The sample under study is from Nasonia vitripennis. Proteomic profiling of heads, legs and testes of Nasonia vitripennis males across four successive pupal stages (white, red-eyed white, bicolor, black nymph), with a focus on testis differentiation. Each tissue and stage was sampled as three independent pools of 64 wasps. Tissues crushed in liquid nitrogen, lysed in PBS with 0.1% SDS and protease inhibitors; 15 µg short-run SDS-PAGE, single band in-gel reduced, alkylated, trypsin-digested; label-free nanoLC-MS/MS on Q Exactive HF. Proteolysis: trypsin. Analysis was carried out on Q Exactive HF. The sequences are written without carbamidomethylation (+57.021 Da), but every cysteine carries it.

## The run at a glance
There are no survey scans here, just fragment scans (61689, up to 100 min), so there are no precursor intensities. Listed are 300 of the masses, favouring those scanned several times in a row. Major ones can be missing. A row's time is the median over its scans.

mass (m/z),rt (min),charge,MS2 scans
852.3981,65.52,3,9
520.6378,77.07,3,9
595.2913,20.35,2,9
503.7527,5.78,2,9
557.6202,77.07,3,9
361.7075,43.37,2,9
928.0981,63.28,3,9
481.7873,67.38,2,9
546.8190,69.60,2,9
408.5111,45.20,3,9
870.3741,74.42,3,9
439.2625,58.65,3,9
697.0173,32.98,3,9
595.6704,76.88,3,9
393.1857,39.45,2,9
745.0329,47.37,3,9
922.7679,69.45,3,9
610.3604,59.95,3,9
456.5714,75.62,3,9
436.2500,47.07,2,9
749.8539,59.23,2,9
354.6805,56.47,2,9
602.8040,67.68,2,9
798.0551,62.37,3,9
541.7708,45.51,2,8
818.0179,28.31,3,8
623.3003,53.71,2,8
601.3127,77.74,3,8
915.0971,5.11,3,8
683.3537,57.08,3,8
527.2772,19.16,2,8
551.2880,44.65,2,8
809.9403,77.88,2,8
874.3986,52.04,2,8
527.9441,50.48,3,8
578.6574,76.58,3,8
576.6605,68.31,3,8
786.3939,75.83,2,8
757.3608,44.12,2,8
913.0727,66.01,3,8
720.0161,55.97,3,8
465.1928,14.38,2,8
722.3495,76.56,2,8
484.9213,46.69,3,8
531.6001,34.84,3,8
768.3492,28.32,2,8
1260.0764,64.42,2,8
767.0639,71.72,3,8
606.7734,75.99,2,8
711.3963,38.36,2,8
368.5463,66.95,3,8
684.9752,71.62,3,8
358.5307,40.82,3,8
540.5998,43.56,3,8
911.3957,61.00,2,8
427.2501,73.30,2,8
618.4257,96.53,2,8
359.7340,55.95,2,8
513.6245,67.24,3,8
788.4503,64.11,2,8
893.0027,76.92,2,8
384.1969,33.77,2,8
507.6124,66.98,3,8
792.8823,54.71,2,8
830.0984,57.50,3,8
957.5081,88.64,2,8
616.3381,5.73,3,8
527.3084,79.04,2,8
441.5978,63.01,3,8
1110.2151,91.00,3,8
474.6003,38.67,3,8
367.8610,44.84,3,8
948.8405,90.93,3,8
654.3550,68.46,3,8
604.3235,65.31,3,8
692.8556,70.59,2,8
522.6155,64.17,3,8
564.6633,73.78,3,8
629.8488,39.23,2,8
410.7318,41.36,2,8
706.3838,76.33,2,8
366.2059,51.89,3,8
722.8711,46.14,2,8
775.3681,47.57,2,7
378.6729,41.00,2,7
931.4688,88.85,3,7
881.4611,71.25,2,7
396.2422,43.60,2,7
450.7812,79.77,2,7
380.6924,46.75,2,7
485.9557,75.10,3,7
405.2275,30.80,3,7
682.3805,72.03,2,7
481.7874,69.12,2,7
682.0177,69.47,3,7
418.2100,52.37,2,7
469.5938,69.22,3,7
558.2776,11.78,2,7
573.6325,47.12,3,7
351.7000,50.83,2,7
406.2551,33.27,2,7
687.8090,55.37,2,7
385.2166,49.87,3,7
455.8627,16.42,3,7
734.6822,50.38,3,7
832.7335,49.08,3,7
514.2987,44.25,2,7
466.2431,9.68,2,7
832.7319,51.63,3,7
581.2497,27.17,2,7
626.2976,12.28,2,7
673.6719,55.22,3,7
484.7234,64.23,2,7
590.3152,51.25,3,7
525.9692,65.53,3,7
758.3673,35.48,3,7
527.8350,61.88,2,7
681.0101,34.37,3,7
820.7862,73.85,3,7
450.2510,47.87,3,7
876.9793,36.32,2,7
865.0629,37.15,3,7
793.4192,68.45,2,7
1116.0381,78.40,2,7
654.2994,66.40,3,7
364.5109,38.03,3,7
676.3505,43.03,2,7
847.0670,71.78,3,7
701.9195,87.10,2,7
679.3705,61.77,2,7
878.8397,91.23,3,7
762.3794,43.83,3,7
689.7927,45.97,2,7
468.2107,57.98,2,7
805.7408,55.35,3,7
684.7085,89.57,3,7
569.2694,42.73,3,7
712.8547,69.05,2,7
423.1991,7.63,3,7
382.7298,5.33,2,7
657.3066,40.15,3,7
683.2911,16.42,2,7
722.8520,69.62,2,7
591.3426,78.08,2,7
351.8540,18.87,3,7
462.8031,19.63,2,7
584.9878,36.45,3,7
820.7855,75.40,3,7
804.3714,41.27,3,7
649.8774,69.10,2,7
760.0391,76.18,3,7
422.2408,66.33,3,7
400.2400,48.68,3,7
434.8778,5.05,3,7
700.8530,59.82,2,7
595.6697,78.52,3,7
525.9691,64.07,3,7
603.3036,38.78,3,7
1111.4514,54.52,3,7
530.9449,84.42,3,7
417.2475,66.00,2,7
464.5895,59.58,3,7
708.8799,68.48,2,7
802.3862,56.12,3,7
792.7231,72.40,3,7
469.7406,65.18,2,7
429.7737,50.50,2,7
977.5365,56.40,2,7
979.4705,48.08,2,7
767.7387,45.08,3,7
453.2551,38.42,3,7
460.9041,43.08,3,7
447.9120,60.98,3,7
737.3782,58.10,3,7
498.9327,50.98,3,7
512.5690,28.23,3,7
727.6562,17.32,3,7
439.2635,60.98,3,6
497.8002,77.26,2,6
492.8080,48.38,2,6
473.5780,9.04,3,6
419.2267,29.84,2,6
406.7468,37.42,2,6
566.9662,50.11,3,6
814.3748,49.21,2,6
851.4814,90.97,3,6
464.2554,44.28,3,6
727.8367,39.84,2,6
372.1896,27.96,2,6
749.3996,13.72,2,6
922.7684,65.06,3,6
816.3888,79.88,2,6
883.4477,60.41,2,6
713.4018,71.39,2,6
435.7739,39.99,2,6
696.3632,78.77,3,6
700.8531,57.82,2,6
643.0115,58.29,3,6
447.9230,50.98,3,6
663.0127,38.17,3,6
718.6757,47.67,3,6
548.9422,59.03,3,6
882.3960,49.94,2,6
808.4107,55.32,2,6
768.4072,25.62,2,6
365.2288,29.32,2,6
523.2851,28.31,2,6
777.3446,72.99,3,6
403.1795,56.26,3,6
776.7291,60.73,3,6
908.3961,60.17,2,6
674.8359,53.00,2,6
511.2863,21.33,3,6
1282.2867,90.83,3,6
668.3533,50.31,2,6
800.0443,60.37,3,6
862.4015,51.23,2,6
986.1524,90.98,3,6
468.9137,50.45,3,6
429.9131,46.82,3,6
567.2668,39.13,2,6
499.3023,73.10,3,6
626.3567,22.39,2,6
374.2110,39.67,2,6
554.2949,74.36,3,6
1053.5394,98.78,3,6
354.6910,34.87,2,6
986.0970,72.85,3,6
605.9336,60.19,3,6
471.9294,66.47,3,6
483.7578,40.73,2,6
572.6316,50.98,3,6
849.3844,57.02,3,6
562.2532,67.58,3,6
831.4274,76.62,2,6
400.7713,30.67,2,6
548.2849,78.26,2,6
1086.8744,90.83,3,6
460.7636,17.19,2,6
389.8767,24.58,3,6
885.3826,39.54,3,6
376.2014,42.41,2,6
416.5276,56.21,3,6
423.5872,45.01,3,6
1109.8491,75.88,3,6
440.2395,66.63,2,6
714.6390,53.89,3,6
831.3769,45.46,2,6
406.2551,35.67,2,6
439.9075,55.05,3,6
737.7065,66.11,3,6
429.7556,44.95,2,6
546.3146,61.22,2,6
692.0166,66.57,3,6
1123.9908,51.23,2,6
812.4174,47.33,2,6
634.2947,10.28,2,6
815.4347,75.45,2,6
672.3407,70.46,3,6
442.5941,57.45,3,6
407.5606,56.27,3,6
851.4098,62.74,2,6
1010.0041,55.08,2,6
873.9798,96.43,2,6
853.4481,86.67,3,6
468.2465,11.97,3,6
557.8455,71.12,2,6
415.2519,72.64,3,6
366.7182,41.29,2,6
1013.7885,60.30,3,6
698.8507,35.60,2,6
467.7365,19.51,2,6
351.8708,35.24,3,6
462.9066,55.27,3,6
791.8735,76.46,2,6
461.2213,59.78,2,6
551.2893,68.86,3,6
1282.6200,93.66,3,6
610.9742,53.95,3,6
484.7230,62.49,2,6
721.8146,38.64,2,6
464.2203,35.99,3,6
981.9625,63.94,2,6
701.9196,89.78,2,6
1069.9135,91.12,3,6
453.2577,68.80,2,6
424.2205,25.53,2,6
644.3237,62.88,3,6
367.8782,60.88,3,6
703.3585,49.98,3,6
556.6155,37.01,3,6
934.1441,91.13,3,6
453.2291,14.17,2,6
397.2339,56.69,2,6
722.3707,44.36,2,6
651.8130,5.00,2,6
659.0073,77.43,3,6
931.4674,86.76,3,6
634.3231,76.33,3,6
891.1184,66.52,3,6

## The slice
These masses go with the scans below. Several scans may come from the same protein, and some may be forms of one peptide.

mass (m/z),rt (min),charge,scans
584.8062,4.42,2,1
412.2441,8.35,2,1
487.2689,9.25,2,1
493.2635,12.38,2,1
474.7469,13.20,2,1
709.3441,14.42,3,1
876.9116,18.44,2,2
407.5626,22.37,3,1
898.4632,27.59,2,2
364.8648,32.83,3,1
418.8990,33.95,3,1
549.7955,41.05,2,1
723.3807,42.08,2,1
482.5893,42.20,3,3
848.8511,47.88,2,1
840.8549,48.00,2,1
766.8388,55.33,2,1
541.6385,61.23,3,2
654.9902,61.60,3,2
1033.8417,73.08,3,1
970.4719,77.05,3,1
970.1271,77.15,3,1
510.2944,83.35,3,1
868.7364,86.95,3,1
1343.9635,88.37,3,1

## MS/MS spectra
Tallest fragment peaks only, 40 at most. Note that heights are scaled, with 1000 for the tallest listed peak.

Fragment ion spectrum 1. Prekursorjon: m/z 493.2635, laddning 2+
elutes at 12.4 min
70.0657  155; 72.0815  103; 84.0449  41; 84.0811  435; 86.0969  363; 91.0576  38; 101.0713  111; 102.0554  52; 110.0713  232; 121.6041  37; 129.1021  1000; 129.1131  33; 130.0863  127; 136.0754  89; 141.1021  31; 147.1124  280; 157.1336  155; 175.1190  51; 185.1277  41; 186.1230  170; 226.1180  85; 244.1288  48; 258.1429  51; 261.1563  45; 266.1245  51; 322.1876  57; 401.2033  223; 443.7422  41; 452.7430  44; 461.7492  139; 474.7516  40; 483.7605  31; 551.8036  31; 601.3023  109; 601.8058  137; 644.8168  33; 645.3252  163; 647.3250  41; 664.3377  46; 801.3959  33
Peak identities:
| m/z | ion |
|---|---|
| 84.0449 | Imm-Q-NH3 |
| 84.0811 | Imm-K-NH3 |
| 86.0969 | Imm-L/I |
| 101.0713 | Imm-Q |
| 110.0713 | Imm-H |
| 129.1021 | y1-H2O |
| 130.0863 | y1-NH3 |
| 147.1124 | y1 |
| 157.1336 | a2 |
| 185.1277 | b2 |
| 244.1288 | y2-NH3 |
| 261.1563 | y2 |
| 322.1876 | b3 |
| 401.2033 | y6 2+ |
| 664.3377 | y5 |
| 801.3959 | y6 |
Proposed peptide: ALHQFQNK
Confidence: probable, 95%

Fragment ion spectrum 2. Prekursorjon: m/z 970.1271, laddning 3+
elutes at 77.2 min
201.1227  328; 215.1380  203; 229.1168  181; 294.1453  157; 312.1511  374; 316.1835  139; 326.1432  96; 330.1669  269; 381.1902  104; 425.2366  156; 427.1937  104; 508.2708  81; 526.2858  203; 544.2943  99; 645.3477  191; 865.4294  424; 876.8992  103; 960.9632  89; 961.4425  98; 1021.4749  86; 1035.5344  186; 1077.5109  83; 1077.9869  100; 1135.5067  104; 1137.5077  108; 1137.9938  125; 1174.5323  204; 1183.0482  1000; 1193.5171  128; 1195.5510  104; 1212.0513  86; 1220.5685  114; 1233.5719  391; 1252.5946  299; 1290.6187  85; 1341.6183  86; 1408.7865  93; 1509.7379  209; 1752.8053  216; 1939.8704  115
Peak identities:
| m/z | ion |
|---|---|
| 201.1227 | a2 |
| 215.1380 | int(TI) |
| 229.1168 | b2 |
| 312.1511 | b3-H2O |
| 326.1432 | int(PNN) |
| 330.1669 | b3 |
| 425.2366 | b4-H2O |
| 427.1937 | int(TPNN) |
| 526.2858 | b5-H2O |
| 544.2943 | b5 |
| 645.3477 | y5 |
| 865.4294 | y7 |
| 876.8992 | y17 2+ |
| 960.9632 | y18-H2O 2+ |
| 961.4425 | y18-NH3 2+ |
| 1035.5344 | y9 |
| 1077.5109 | y20 2+ |
| 1174.5323 | y22-NH3 2+ |
| 1183.0482 | y22 2+ |
| 1195.5510 | y10 |
| 1233.5719 | y23 2+ |
| 1252.5946 | y11 |
| 1509.7379 | y14 |
| 1752.8053 | y17 |
Proposed peptide: EVTITPNNTWGGEGSLGCGIGYGYLHR
Confidence: probable, 90%

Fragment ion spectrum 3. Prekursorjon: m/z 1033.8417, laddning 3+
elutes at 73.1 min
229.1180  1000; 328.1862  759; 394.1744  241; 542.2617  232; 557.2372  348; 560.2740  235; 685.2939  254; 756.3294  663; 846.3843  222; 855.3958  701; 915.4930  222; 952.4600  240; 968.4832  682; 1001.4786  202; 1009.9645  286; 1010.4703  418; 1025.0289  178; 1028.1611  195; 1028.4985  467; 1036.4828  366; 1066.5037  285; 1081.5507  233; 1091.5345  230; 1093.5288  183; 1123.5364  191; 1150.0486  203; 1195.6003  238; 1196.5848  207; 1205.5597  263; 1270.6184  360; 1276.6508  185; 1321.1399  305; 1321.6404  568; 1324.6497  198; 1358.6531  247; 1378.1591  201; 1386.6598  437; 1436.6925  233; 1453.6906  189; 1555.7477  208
Peak identities:
| m/z | ion |
|---|---|
| 229.1180 | b2 |
| 328.1862 | b3 |
| 394.1744 | y3 |
| 542.2617 | b5-H2O |
| 557.2372 | y4 |
| 560.2740 | b5 |
| 685.2939 | y5 |
| 756.3294 | y6 |
| 855.3958 | y7 |
| 968.4832 | y8 |
| 1009.9645 | b17 2+ |
| 1010.4703 | b17 2+ 13C |
| 1028.1611 | precursor-NH3 3+ |
| 1028.4985 | precursor-NH3 3+ 13C |
| 1036.4828 | y17 2+ |
| 1066.5037 | b18 2+ |
| 1081.5507 | y9 |
| 1150.0486 | y19 2+ |
| 1195.6003 | y10 |
| 1205.5597 | y20-NH3 2+ |
| 1270.6184 | y21 2+ |
| 1321.1399 | y22 2+ |
| 1321.6404 | y22 2+ 13C |
| 1324.6497 | y11 |
| 1378.1591 | y23-NH3 2+ |
| 1386.6598 | y23 2+ |
| 1436.6925 | y12-NH3 |
| 1453.6906 | y12 |
Proposed peptide: DIVMTLQNIHNEHTEENIIVAQYCSK
Confidence: probable, 90%

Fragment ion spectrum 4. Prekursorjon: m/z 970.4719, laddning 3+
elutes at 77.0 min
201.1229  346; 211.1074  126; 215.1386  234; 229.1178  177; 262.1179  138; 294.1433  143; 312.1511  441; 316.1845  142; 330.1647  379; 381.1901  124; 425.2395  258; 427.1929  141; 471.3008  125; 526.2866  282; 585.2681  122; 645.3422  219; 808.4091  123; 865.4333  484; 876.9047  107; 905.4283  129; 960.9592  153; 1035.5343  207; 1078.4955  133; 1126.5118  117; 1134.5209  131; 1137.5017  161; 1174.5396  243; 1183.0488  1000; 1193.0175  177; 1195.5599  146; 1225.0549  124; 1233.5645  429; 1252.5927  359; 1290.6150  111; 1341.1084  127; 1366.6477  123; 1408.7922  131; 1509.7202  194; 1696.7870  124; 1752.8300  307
Peak identities:
| m/z | ion |
|---|---|
| 201.1229 | a2 |
| 211.1074 | b2-H2O |
| 215.1386 | int(TI) |
| 229.1178 | b2 |
| 312.1511 | b3-H2O |
| 316.1845 | int(TIT) |
| 330.1647 | b3 |
| 425.2395 | b4-H2O |
| 427.1929 | int(TPNN) |
| 526.2866 | b5-H2O |
| 645.3422 | y5 |
| 808.4091 | y6 |
| 865.4333 | y7 |
| 876.9047 | y17 2+ |
| 960.9592 | y18-H2O 2+ |
| 1035.5343 | y9 |
| 1134.5209 | y21 2+ |
| 1174.5396 | y22-NH3 2+ |
| 1183.0488 | y22 2+ |
| 1195.5599 | y10 |
| 1225.0549 | y23-NH3 2+ |
| 1233.5645 | y23 2+ |
| 1252.5927 | y11 |
| 1509.7202 | y14 |
| 1696.7870 | b17-NH3 |
| 1752.8300 | y17 |
Proposed peptide: EVTITPNNTWGGEGSLGCGIGYGYLHR selected as M+1
Confidence: probable, 90%

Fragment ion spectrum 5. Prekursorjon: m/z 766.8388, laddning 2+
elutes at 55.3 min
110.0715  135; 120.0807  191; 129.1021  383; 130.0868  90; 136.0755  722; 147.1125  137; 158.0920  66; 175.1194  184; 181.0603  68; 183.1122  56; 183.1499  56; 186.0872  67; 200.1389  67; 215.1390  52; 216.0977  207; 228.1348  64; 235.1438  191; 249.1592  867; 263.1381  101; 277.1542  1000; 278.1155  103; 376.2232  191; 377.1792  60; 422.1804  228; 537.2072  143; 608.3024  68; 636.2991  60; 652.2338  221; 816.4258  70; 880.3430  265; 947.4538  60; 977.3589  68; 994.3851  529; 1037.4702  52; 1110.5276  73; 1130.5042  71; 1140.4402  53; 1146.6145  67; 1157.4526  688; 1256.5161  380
Peak identities:
| m/z | ion |
|---|---|
| 136.0755 | Imm-Y |
| 158.0920 | y1-NH3 |
| 175.1194 | y1 |
| 200.1389 | int(NI-CO) |
| 228.1348 | int(NI) |
| 235.1438 | int(YV-CO) |
| 249.1592 | a2 |
| 263.1381 | int(YV) |
| 277.1542 | b2 |
| 376.2232 | b3 |
| 377.1792 | int(VYN) |
| 422.1804 | y3 |
| 537.2072 | y4 |
| 636.2991 | b5-NH3 |
| 652.2338 | y5 |
| 880.3430 | y7 |
| 977.3589 | y8-NH3 |
| 994.3851 | y8 |
| 1157.4526 | y9 |
| 1256.5161 | y10 |
Proposed peptide: LYVYNIDDDSCR
Confidence: secure, 99%

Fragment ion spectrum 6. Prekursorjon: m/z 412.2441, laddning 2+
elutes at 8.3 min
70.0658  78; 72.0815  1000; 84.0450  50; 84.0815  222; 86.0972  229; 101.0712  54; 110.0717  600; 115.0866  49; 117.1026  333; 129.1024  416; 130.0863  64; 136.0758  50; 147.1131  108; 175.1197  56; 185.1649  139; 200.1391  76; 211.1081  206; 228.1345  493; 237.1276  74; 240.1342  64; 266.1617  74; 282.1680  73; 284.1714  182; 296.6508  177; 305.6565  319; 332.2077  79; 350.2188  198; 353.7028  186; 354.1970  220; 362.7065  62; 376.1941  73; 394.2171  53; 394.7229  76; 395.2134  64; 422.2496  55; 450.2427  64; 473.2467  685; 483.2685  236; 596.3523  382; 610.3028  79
Peak identities:
| m/z | ion |
|---|---|
| 72.0815 | Imm-V |
| 84.0450 | Imm-Q-NH3 |
| 84.0815 | Imm-K-NH3 |
| 86.0972 | Imm-L/I |
| 101.0712 | Imm-Q |
| 110.0717 | Imm-H |
| 129.1024 | y1-H2O |
| 130.0863 | y1-NH3 |
| 147.1131 | y1 |
| 200.1391 | a2 |
| 211.1081 | b2-NH3 |
| 228.1345 | b2 |
| 266.1617 | y2-H2O |
| 284.1714 | y2 |
| 354.1970 | y6-NH3 2+ |
| 362.7065 | y6 2+ |
| 394.2171 | y3-H2O |
| 483.2685 | y4 |
| 596.3523 | y5 |
Proposed peptide: VQIAQHK
Confidence: secure, 99%
Likely also present: VIHPGSGR [z=2] - y1 175.1197, b3 350.2188, y4 376.1941, y5 473.2467, y6 610.3028

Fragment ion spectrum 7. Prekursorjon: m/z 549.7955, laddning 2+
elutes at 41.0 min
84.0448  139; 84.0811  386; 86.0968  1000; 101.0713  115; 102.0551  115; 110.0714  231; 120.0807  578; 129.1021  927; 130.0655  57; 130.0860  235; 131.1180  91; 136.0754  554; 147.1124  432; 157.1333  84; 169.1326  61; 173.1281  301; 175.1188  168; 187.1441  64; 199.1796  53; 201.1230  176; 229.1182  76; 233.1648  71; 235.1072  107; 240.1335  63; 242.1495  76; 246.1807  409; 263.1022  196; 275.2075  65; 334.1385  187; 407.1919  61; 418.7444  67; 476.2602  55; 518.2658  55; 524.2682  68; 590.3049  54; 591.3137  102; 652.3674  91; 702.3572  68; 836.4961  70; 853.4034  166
Peak identities:
| m/z | ion |
|---|---|
| 84.0811 | Imm-K-NH3 |
| 86.0968 | Imm-L/I |
| 120.0807 | Imm-F |
| 129.1021 | y1-H2O |
| 130.0860 | y1-NH3 |
| 136.0754 | Imm-Y |
| 147.1124 | y1 |
| 235.1072 | a2 |
| 246.1807 | y2 |
| 263.1022 | b2 |
| 334.1385 | b3 |
| 407.1919 | int(KYD) |
| 418.7444 | y7 2+ |
| 476.2602 | y8 2+ |
| 524.2682 | y4 |
| 652.3674 | y5 |
| 836.4961 | y7 |
| 853.4034 | b7 |
Proposed peptide: FDALKYDVK
Confidence: secure, 99%

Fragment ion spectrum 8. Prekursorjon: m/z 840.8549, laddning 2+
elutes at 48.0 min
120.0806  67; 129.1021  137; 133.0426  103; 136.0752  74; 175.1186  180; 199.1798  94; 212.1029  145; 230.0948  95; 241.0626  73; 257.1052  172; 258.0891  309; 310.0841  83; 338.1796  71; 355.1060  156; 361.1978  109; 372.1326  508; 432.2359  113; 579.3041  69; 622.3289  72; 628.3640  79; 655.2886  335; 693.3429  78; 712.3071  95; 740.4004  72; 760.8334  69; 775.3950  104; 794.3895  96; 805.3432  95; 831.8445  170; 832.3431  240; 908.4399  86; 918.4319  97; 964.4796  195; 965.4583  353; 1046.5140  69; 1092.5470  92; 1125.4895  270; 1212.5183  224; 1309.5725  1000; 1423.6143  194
Peak identities:
| m/z | ion |
|---|---|
| 120.0806 | Imm-F |
| 133.0426 | a1 |
| 175.1186 | y1 |
| 212.1029 | int(PN) |
| 230.0948 | a2 |
| 258.0891 | b2 |
| 355.1060 | b3-NH3 |
| 361.1978 | y2 |
| 372.1326 | b3 |
| 432.2359 | y3 |
| 579.3041 | y4 |
| 655.2886 | y11 2+ |
| 693.3429 | y5 |
| 712.3071 | y12 2+ |
| 760.8334 | y13 2+ |
| 794.3895 | y6 |
| 831.8445 | precursor-H2O 2+ |
| 832.3431 | precursor-NH3 2+ |
| 908.4399 | y7 |
| 965.4583 | y8 |
| 1125.4895 | y9 |
| 1212.5183 | y10 |
| 1309.5725 | y11 |
| 1423.6143 | y12 |
Proposed peptide: CPNPSCGNTNFAWR
Confidence: secure, 99%

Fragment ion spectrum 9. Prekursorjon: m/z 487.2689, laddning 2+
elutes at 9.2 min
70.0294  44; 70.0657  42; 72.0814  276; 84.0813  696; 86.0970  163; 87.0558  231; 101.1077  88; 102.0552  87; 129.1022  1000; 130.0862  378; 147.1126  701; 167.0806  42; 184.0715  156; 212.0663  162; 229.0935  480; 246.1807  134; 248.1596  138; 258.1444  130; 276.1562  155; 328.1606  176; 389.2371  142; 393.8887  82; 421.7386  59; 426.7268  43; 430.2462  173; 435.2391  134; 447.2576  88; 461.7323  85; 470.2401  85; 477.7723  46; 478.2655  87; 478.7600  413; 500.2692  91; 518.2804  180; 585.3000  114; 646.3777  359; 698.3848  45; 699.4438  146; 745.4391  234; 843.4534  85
Peak identities:
| m/z | ion |
|---|---|
| 72.0814 | Imm-V |
| 84.0813 | Imm-K-NH3 |
| 86.0970 | Imm-L/I |
| 87.0558 | a1 |
| 101.1077 | Imm-K |
| 102.0552 | Imm-E |
| 129.1022 | y1-H2O |
| 130.0862 | y1-NH3 |
| 147.1126 | y1 |
| 212.0663 | b2-NH3 |
| 229.0935 | b2 |
| 258.1444 | y2-H2O |
| 276.1562 | y2 |
| 328.1606 | b3 |
| 389.2371 | y3 |
| 421.7386 | y7-NH3 2+ |
| 430.2462 | y7 2+ |
| 478.2655 | precursor-H2O 2+ |
| 478.7600 | precursor-NH3 2+ |
| 500.2692 | y4-H2O |
| 518.2804 | y4 |
| 585.3000 | b5 |
| 646.3777 | y5 |
| 698.3848 | b6 |
| 745.4391 | y6 |
Proposed peptide: NNVKEIEK
Confidence: secure, 99%

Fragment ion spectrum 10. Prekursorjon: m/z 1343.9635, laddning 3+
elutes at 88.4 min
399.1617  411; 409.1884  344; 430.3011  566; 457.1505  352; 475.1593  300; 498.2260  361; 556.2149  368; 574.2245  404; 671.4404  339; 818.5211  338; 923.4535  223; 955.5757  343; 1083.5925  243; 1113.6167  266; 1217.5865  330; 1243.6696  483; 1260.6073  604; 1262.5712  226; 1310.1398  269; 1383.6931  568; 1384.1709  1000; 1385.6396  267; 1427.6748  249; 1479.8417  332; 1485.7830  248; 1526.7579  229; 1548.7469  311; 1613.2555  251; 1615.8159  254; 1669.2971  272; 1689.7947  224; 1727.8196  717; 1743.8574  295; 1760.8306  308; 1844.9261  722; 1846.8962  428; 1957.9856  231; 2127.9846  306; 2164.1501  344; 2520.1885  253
Peak identities:
| m/z | ion |
|---|---|
| 430.3011 | y4 |
| 457.1505 | b6-H2O |
| 475.1593 | b6 |
| 556.2149 | b7-H2O |
| 574.2245 | b7 |
| 671.4404 | y7 |
| 818.5211 | y8 |
| 955.5757 | y9 |
| 1243.6696 | y11 |
| 1260.6073 | y23 2+ |
| 1310.1398 | y24 2+ |
| 1383.6931 | y25 2+ |
| 1485.7830 | y13 |
| 1727.8196 | y31 2+ |
| 1743.8574 | y15 |
| 1844.9261 | y16 |
| 1957.9856 | y17 |
| 2520.1885 | y23 |
Proposed peptide: GGGDGMVTQ(deam)EDTIFVSGMDATITEEEICQHFGAIGLIK selected as M+2
Confidence: favoured, 75%
Alternative assignments: GGGDGMVTQEDTIFVSGMDATITEEEICQHFGAIGLIK selected as M+3 (outside chance, 10%)

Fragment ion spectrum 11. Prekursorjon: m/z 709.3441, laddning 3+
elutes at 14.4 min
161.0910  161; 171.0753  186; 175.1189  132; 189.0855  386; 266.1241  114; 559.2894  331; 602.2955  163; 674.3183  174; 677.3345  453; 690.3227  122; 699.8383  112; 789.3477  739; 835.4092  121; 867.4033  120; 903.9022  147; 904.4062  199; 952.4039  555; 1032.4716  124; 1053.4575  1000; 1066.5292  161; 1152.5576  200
Peak identities:
| m/z | ion |
|---|---|
| 161.0910 | a2 |
| 171.0753 | b2-H2O |
| 175.1189 | y1 |
| 189.0855 | b2 |
| 559.2894 | y5 |
| 674.3183 | y6 |
| 789.3477 | y7 |
| 952.4039 | y8 |
| 1053.4575 | y9 |
Proposed peptide: STGKNKGEATVTYDDQNAAR
Confidence: probable, 90%

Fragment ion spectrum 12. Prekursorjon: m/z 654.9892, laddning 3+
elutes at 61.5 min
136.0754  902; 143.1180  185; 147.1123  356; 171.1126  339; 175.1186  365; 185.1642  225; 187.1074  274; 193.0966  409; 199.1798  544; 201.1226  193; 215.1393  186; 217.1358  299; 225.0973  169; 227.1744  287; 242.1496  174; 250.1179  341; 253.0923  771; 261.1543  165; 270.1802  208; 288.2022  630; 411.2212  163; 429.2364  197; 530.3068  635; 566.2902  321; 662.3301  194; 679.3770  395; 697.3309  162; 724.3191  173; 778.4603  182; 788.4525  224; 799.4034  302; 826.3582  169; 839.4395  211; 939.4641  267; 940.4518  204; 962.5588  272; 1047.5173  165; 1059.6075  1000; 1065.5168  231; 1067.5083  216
Peak identities:
| m/z | ion |
|---|---|
| 136.0754 | Imm-Y |
| 175.1186 | y1 |
| 199.1798 | a2 |
| 227.1744 | b2 |
| 288.2022 | y2 |
| 566.2902 | y4 |
| 679.3770 | y5 |
Proposed peptide: LLVSGHEDSSCVLYDIR
Confidence: probable, 90%

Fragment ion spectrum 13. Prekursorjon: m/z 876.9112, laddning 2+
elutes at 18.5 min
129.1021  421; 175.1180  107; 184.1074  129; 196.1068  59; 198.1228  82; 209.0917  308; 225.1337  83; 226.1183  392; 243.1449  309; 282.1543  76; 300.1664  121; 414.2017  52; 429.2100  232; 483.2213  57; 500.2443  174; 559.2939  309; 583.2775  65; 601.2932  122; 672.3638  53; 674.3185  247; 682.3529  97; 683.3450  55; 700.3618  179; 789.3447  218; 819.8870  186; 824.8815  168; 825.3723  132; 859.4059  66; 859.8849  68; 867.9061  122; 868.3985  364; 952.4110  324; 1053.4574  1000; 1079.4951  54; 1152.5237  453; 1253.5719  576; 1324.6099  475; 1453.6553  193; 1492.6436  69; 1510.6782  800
Compared with scan 11, this peptide measures about 373.20 Da lighter. Recurring here: that scan's y1, y5, y6, y7, y8 and y9.
Peak identities:
| m/z | ion |
|---|---|
| 175.1180 | y1 |
| 225.1337 | b2-H2O |
| 226.1183 | b2-NH3 |
| 243.1449 | b2 |
| 282.1543 | b3-H2O |
| 300.1664 | b3 |
| 429.2100 | b4 |
| 483.2213 | b5-NH3 |
| 500.2443 | b5 |
| 559.2939 | y5 |
| 583.2775 | b6-H2O |
| 601.2932 | b6 |
| 672.3638 | a7 |
| 674.3185 | y6 |
| 682.3529 | b7-H2O |
| 700.3618 | b7 |
| 789.3447 | y7 |
| 819.8870 | y15 2+ |
| 867.9061 | precursor-H2O 2+ |
| 868.3985 | precursor-NH3 2+ |
| 952.4110 | y8 |
| 1053.4574 | y9 |
| 1079.4951 | b10 |
| 1152.5237 | y10 |
| 1253.5719 | y11 |
| 1324.6099 | y12 |
| 1453.6553 | y13 |
| 1510.6782 | y14 |
Proposed peptide: NKGEATVTYDDQNAAR
Confidence: secure, 99%

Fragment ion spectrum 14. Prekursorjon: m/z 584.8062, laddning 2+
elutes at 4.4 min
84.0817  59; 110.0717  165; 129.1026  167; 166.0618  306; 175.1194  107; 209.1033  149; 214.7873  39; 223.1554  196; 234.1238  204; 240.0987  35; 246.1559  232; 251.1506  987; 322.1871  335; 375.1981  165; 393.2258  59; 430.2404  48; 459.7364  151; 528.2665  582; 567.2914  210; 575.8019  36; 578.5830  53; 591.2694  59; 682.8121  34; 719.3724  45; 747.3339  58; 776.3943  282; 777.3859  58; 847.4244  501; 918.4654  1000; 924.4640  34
Peak identities:
| m/z | ion |
|---|---|
| 84.0817 | Imm-K-NH3 |
| 110.0717 | Imm-H |
| 175.1194 | y1 |
| 209.1033 | int(HA) |
| 223.1554 | a2 |
| 246.1559 | y2 |
| 251.1506 | b2 |
| 322.1871 | b3 |
| 375.1981 | y3 |
| 393.2258 | b4 |
| 459.7364 | y9 2+ |
| 528.2665 | y10 2+ |
| 575.8019 | precursor-H2O 2+ |
| 591.2694 | y5 |
| 719.3724 | y6 |
| 776.3943 | y7 |
| 777.3859 | b8-NH3 |
| 847.4244 | y8 |
| 918.4654 | y9 |
Proposed peptide: LHAAGKTDEAR
Confidence: secure, 99%

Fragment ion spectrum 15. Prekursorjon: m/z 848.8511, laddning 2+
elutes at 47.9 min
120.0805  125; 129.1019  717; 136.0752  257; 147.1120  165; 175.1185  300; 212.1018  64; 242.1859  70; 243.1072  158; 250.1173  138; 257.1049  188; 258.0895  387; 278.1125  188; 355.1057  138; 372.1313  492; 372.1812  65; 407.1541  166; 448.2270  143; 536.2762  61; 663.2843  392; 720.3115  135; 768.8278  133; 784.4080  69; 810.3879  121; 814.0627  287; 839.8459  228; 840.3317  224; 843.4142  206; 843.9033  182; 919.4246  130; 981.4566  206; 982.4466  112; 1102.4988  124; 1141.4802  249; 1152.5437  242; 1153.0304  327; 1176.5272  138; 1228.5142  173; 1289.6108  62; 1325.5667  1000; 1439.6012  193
Against scan 8, this peptide measures about 15.99 Da heavier. The peaks in common include that scan's b2, b3 and y1. Shifted by that mass: that scan's y3 to 448.2270, y6 to 810.3879, y8 to 981.4566, y9 to 1141.4802, y10 to 1228.5142.
Peak identities:
| m/z | ion |
|---|---|
| 120.0805 | Imm-F |
| 175.1185 | y1 |
| 212.1018 | int(PN) |
| 258.0895 | b2 |
| 355.1057 | b3-NH3 |
| 372.1313 | b3 |
| 448.2270 | y3 |
| 663.2843 | y11 2+ |
| 720.3115 | y12 2+ |
| 768.8278 | y13 2+ |
| 810.3879 | y6 |
| 839.8459 | precursor-H2O 2+ |
| 840.3317 | precursor-NH3 2+ |
| 981.4566 | y8 |
| 1141.4802 | y9 |
| 1228.5142 | y10 |
| 1325.5667 | y11 |
| 1439.6012 | y12 |
Proposed peptide: CPNPSCGNTNFAW(ox)R
Confidence: favoured, 75%

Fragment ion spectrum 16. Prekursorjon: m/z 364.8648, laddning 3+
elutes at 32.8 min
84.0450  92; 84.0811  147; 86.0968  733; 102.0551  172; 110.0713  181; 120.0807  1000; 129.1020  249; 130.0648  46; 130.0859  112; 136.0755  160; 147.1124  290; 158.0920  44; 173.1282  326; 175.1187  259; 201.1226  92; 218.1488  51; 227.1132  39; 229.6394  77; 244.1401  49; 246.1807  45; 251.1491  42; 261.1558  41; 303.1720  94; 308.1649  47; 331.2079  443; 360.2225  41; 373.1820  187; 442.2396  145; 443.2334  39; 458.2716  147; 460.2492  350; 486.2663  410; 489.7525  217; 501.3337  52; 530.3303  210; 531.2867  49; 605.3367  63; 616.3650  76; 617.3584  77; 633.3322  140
Peak identities:
| m/z | ion |
|---|---|
| 84.0450 | Imm-E-H2O |
| 86.0968 | Imm-L/I |
| 102.0551 | Imm-E |
| 120.0807 | Imm-F |
| 158.0920 | y1-NH3 |
| 175.1187 | y1 |
| 227.1132 | b2-NH3 |
| 244.1401 | b2 |
| 308.1649 | b5-H2O 2+ |
| 331.2079 | y3 |
| 373.1820 | b3 |
| 442.2396 | y4-H2O |
| 458.2716 | a4 |
| 460.2492 | y4 |
| 486.2663 | b4 |
| 605.3367 | a5 |
| 633.3322 | b5 |
Proposed peptide: SRELFEGVR
Confidence: secure, 99%

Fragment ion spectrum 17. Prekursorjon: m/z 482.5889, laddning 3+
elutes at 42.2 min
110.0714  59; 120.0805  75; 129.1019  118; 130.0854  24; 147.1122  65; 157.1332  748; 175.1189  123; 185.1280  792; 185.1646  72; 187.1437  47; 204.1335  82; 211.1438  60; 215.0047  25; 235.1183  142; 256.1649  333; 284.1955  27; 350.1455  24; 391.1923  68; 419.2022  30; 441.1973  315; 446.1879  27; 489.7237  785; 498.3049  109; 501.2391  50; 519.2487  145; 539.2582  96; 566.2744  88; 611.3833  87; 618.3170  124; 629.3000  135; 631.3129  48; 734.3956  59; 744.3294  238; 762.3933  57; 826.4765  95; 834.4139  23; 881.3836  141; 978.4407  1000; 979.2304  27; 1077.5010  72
Peak identities:
| m/z | ion |
|---|---|
| 110.0714 | Imm-H |
| 157.1332 | a2 |
| 175.1189 | y1 |
| 185.1280 | b2 |
| 235.1183 | int(PH) |
| 256.1649 | b3 |
| 284.1955 | int(AIV) |
| 350.1455 | int(PHD) |
| 441.1973 | y6 2+ |
| 489.7237 | y7 2+ |
| 501.2391 | y3 |
| 539.2582 | y8 2+ |
| 629.3000 | y4 |
| 631.3129 | y10 2+ |
| 744.3294 | y5 |
| 881.3836 | y6 |
| 978.4407 | y7 |
| 1077.5010 | y8 |
Proposed peptide: LAAIVPHDQYYR
Confidence: secure, 99%

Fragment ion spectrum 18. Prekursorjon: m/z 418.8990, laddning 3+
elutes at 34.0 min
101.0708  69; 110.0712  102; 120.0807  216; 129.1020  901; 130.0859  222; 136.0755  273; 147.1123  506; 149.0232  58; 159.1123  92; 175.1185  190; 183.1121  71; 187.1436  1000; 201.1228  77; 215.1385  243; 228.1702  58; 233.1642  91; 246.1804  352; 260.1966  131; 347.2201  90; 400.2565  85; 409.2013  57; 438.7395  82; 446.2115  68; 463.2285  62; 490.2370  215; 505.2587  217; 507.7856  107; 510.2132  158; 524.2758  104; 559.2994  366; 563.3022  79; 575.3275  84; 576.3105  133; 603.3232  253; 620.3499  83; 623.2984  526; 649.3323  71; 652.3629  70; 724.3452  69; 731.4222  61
Compared with scan 7, this peptide measures about 156.10 Da heavier. Shared peaks include that scan's y1, y2, y4 and y5. Shifted by that mass: scan 7's b3 to 490.2370 (b4 here).
Peak identities:
| m/z | ion |
|---|---|
| 120.0807 | Imm-F |
| 129.1020 | y1-H2O |
| 130.0859 | y1-NH3 |
| 136.0755 | Imm-Y |
| 147.1123 | y1 |
| 228.1702 | y2-H2O |
| 246.1804 | y2 |
| 438.7395 | b7-H2O 2+ |
| 490.2370 | b4 |
| 505.2587 | b8 2+ |
| 524.2758 | y4 |
| 575.3275 | a5 |
| 603.3232 | b5 |
| 652.3629 | y5 |
| 731.4222 | b6 |
Proposed peptide: RFDALKYDVK
Confidence: secure, 99%

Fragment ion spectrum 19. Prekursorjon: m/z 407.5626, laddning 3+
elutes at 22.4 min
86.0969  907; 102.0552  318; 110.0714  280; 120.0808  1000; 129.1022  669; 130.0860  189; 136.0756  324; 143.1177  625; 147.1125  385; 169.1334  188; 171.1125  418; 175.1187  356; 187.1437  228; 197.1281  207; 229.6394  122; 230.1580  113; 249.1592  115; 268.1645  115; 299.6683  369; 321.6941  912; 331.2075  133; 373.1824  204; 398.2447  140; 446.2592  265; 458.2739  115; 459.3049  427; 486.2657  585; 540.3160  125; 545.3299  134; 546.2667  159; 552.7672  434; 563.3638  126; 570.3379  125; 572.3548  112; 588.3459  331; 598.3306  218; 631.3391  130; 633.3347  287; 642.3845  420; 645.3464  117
Relative to scan 16, this peptide measures about 128.09 Da heavier. The peaks in common include scan 16's b3, b4 and b5. Shifted by that mass: scan 16's y3 to 459.3049 (y4 here), y4 to 588.3459 (y5 here).
Peak identities:
| m/z | ion |
|---|---|
| 86.0969 | Imm-L/I |
| 102.0552 | Imm-E |
| 120.0808 | Imm-F |
| 129.1022 | y1-H2O |
| 130.0860 | y1-NH3 |
| 147.1125 | y1 |
| 230.1580 | y4 2+ |
| 373.1824 | b3 |
| 458.2739 | a4 |
| 459.3049 | y4 |
| 486.2657 | b4 |
| 570.3379 | y5-H2O |
| 588.3459 | y5 |
| 633.3347 | b5 |
Proposed peptide: SRELFEGVRK
Confidence: secure, 99%
Likely also present: VAPVAVEK [z=2] - b2 171.1125, b3 268.1645, y4 446.2592, y5 545.3299, y6 642.3845

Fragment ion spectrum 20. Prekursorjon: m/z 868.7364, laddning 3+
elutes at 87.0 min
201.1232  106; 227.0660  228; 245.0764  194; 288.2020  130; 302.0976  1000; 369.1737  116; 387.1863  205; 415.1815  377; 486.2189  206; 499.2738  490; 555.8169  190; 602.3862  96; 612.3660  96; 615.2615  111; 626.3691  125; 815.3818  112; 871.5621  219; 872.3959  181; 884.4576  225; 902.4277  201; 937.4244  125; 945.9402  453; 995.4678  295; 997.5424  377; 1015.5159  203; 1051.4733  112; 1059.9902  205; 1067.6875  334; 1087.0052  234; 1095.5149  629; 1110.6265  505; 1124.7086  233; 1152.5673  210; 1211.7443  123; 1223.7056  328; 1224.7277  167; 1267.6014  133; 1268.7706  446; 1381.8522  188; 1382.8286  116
Peak identities:
| m/z | ion |
|---|---|
| 227.0660 | b2-H2O |
| 245.0764 | b2 |
| 288.2020 | y2 |
| 302.0976 | b3 |
| 387.1863 | a4 |
| 415.1815 | b4 |
| 486.2189 | b5 |
| 615.2615 | b6 |
| 815.3818 | y13 2+ |
| 872.3959 | y14 2+ |
| 902.4277 | y7 |
| 937.4244 | y15-NH3 2+ |
| 945.9402 | y15 2+ |
| 995.4678 | y16 2+ |
| 1015.5159 | y8 |
| 1051.4733 | y17-NH3 2+ |
| 1059.9902 | y17 2+ |
| 1087.0052 | y18-NH3 2+ |
| 1095.5149 | y18 2+ |
| 1152.5673 | y9 |
| 1267.6014 | y10 |
Proposed peptide: (ac)-SDGIAEVFNSFQDHLNNEQELR
Confidence: secure, 99%
Likely also present: RAEVGIGSNLLILGSGPVGLVTLVAAK [z=3] - y6 602.3862, y9 871.5621, b9 884.4576, b10 997.5424, y11 1067.6875, b11 1110.6265, y12 1124.7086, b12 1223.7056

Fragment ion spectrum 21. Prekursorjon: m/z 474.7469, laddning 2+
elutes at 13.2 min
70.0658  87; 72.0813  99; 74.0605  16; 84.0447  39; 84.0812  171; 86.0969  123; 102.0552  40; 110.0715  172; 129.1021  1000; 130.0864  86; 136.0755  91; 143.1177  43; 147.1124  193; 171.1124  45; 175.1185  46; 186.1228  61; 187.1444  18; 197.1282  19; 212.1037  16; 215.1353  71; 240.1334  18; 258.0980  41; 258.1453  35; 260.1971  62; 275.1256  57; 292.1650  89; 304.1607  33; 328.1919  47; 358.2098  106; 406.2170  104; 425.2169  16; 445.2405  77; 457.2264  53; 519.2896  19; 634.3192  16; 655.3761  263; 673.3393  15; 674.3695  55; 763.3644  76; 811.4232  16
Peak identities:
| m/z | ion |
|---|---|
| 72.0813 | Imm-V |
| 84.0447 | Imm-E-H2O |
| 84.0812 | Imm-K-NH3 |
| 86.0969 | Imm-L/I |
| 102.0552 | Imm-E |
| 129.1021 | y1-H2O |
| 130.0864 | y1-NH3 |
| 147.1124 | y1 |
| 186.1228 | b2 |
| 406.2170 | y3 |
| 519.2896 | y4 |
| 634.3192 | y5 |
| 763.3644 | y6 |
Proposed peptide: GKEDICVK
Confidence: probable, 95%

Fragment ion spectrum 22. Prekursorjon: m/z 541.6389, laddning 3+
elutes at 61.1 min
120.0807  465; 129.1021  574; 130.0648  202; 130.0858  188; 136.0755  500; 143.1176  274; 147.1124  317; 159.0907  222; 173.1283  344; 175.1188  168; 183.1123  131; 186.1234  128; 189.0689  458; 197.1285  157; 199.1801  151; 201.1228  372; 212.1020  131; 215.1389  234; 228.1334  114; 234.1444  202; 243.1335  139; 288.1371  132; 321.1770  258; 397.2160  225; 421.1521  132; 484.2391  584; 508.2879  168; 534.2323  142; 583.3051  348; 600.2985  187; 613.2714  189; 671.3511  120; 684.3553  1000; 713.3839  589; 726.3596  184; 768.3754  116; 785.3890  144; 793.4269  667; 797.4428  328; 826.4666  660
Peak identities:
| m/z | ion |
|---|---|
| 129.1021 | y1-H2O |
| 130.0858 | y1-NH3 |
| 136.0755 | Imm-Y |
| 147.1124 | y1 |
| 173.1283 | int(TV-CO) |
| 183.1123 | int(TV-H2O) |
| 197.1285 | int(IT-H2O) |
| 201.1228 | int(TV) |
| 215.1389 | int(IT) |
| 228.1334 | b3 |
| 234.1444 | y2 |
| 243.1335 | int(EL) |
| 321.1770 | y3 |
| 484.2391 | y4 |
| 583.3051 | y5 |
| 600.2985 | b6 |
| 684.3553 | y6 |
| 713.3839 | b7 |
| 797.4428 | y7 |
| 826.4666 | b8 |
Proposed peptide: AGVDKELLITVYSSK
Confidence: secure, 99%

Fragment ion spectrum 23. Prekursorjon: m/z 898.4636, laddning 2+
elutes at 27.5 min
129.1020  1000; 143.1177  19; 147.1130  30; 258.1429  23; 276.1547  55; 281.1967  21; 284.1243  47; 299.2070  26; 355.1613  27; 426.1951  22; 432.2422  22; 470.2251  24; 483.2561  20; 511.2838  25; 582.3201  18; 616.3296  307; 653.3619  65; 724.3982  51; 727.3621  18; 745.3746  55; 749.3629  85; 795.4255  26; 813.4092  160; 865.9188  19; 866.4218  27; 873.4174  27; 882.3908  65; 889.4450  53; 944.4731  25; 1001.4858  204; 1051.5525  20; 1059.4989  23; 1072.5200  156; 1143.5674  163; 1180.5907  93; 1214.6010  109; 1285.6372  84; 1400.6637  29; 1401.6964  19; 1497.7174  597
Peak identities:
| m/z | ion |
|---|---|
| 129.1020 | y1-H2O |
| 143.1177 | a2 |
| 147.1130 | y1 |
| 258.1429 | y2-H2O |
| 276.1547 | y2 |
| 281.1967 | b3-H2O |
| 284.1243 | int(PDA) |
| 299.2070 | b3 |
| 355.1613 | int(QEP) |
| 426.1951 | int(AQEP) |
| 432.2422 | y4 |
| 470.2251 | int(PSGVE) |
| 511.2838 | b5 |
| 582.3201 | b6 |
| 616.3296 | y6 |
| 653.3619 | b7 |
| 724.3982 | b8 |
| 727.3621 | y7-H2O |
| 745.3746 | y7 |
| 749.3629 | y16 2+ |
| 795.4255 | b9 |
| 813.4092 | y17 2+ |
| 944.4731 | y9 |
| 1001.4858 | y10 |
| 1051.5525 | b12 |
| 1072.5200 | y11 |
| 1143.5674 | y12 |
| 1180.5907 | b13 |
| 1214.6010 | y13 |
| 1285.6372 | y14 |
| 1400.6637 | y15 |
| 1497.7174 | y16 |
Proposed peptide: GLKPDAAAAGAQEPSGVEK
Confidence: secure, 99%

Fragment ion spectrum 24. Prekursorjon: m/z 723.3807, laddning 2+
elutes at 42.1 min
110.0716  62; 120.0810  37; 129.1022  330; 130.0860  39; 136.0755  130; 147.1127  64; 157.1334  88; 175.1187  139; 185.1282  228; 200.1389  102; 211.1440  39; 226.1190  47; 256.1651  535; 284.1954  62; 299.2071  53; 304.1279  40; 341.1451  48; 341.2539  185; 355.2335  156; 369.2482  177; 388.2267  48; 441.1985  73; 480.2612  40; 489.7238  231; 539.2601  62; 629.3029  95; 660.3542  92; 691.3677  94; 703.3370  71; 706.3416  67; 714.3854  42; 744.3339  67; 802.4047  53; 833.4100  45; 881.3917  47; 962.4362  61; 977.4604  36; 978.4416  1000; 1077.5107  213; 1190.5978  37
The same neutral mass as scan 17, in a different charge state and at about the same time. Shared peaks include scan 17's y4, y5, y6, y6 2+, y7, y7 2+, y8 and y8 2+.
Peak identities:
| m/z | ion |
|---|---|
| 110.0716 | Imm-H |
| 136.0755 | Imm-Y |
| 157.1334 | a2 |
| 175.1187 | y1 |
| 185.1282 | b2 |
| 256.1651 | b3 |
| 284.1954 | int(AIV) |
| 341.2539 | a4 |
| 355.2335 | int(AAIV) |
| 369.2482 | b4 |
| 441.1985 | y6 2+ |
| 489.7238 | y7 2+ |
| 539.2601 | y8 2+ |
| 629.3029 | y4 |
| 744.3339 | y5 |
| 881.3917 | y6 |
| 978.4416 | y7 |
| 1077.5107 | y8 |
| 1190.5978 | y9 |
Proposed peptide: LAAIVPHDQYYR
Confidence: secure, 99%

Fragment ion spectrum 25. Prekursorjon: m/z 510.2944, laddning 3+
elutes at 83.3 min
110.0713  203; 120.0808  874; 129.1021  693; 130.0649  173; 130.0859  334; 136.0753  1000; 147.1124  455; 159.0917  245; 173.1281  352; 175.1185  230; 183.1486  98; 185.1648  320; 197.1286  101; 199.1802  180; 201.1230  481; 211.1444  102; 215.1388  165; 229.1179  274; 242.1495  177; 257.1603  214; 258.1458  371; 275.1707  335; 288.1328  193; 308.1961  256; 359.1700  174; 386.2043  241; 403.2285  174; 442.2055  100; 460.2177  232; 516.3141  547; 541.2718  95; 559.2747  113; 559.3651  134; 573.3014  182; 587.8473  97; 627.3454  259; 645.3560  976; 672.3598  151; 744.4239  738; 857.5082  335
Peak identities:
| m/z | ion |
|---|---|
| 120.0808 | b2-H2O 2+ |
| 129.1021 | y1-H2O |
| 130.0859 | y1-NH3 |
| 147.1124 | y1 |
| 257.1603 | b2 |
| 258.1458 | y2-NH3 |
| 275.1707 | y2 |
| 386.2043 | y3-NH3 |
| 403.2285 | y3 |
| 516.3141 | y4 |
| 627.3454 | b10 2+ |
Proposed peptide: QKQRLQETIQQK selected as M+1
Confidence: probable, 90%

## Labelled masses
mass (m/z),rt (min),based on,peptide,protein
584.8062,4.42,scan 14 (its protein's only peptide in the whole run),LHAAGKTDEAR,Casein kinase substrate phosphoprotein PP28 domain-containing protein (A0A7M7IVV0) (rests on one peptide)
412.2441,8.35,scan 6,VQIAQHK,RNA-binding protein cabeza (A0A7M7GBD5)
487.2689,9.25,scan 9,NNVKEIEK,Translin (A0A7M7Q1V5)
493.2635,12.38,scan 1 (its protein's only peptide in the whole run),ALHQFQNK,GB1/RHD3-type G domain-containing protein (A0A7M7QWV9) (rests on one peptide)
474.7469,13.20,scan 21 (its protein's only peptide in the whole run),GKEDICVK,Protein-serine/threonine kinase (A0A7M7GDV0) (rests on one peptide)
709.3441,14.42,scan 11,STGKNKGEATVTYDDQNAAR,RNA-binding protein cabeza (A0A7M7GBD5)
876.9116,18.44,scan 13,NKGEATVTYDDQNAAR,RNA-binding protein cabeza (A0A7M7GBD5)
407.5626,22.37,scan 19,SRELFEGVRK,Translin (A0A7M7Q1V5)
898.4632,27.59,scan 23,GLKPDAAAAGAQEPSGVEK,Translin (A0A7M7Q1V5)
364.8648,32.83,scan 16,SRELFEGVR,Translin (A0A7M7Q1V5)
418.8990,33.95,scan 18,RFDALKYDVK,Translin (A0A7M7Q1V5)
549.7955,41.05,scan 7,FDALKYDVK,Translin (A0A7M7Q1V5)
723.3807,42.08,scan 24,LAAIVPHDQYYR,Translin (A0A7M7Q1V5)
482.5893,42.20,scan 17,LAAIVPHDQYYR,Translin (A0A7M7Q1V5)
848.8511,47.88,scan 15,CPNPSCGNTNFAW(ox)R (uncertain),"RNA-binding protein cabeza (A0A7M7GBD5), if the peptide is right"
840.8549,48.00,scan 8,CPNPSCGNTNFAWR,RNA-binding protein cabeza (A0A7M7GBD5)
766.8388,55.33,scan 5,LYVYNIDDDSCR,PDZ GRASP-type domain-containing protein (A0A7M7H7N1)
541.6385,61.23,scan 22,AGVDKELLITVYSSK,PDZ GRASP-type domain-containing protein (A0A7M7H7N1)
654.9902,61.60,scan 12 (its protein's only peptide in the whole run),LLVSGHEDSSCVLYDIR,CTLH domain-containing protein (A0A7M7QIL3) (rests on one peptide)
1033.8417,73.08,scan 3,DIVMTLQNIHNEHTEENIIVAQYCSK,Translin (A0A7M7Q1V5)
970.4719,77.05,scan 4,EVTITPNNTWGGEGSLGCGIGYGYLHR selected as M+1,PDZ GRASP-type domain-containing protein (A0A7M7H7N1)
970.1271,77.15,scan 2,EVTITPNNTWGGEGSLGCGIGYGYLHR,PDZ GRASP-type domain-containing protein (A0A7M7H7N1)
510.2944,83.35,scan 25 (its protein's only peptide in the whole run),QKQRLQETIQQK selected as M+1,CTLH domain-containing protein (A0A7M7QIL3) (rests on one peptide)
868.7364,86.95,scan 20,(ac)-SDGIAEVFNSFQDHLNNEQELR,Translin (A0A7M7Q1V5)
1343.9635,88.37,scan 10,GGGDGMVTQ(deam)EDTIFVSGMDATITEEEICQHFGAIGLIK selected as M+2 (uncertain),RNA-binding protein cabeza (A0A7M7GBD5)

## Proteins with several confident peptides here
- Scans 2, 4, 5 and 22: 3 peptides of PDZ GRASP-type domain-containing protein (100123491, A0A7M7H7N1). These scans cover residues 61-75 and 163-201 of its 452 residues.
- Scans 3, 7, 9, 16, 17, 18, 19, 20, 23 and 24: 9 peptides of Translin (A0A7M7Q1V5). These scans cover residues 2-23, 28-35, 39-74, 79-90, 198-207 and 220-238 of its 246 residues.
- Scans 6, 8, 10, 11 and 13: 5 peptides of RNA-binding protein cabeza (A0A7M7GBD5). These scans cover residues 182-219, 236-255, 273-279 and 373-386 of its 481 residues. Scan 15 may belong here too.
- Scans 12 and 25: 2 peptides of CTLH domain-containing protein (A0A7M7QIL3). These scans cover residues 563-574 and 912-928 of its 1018 residues.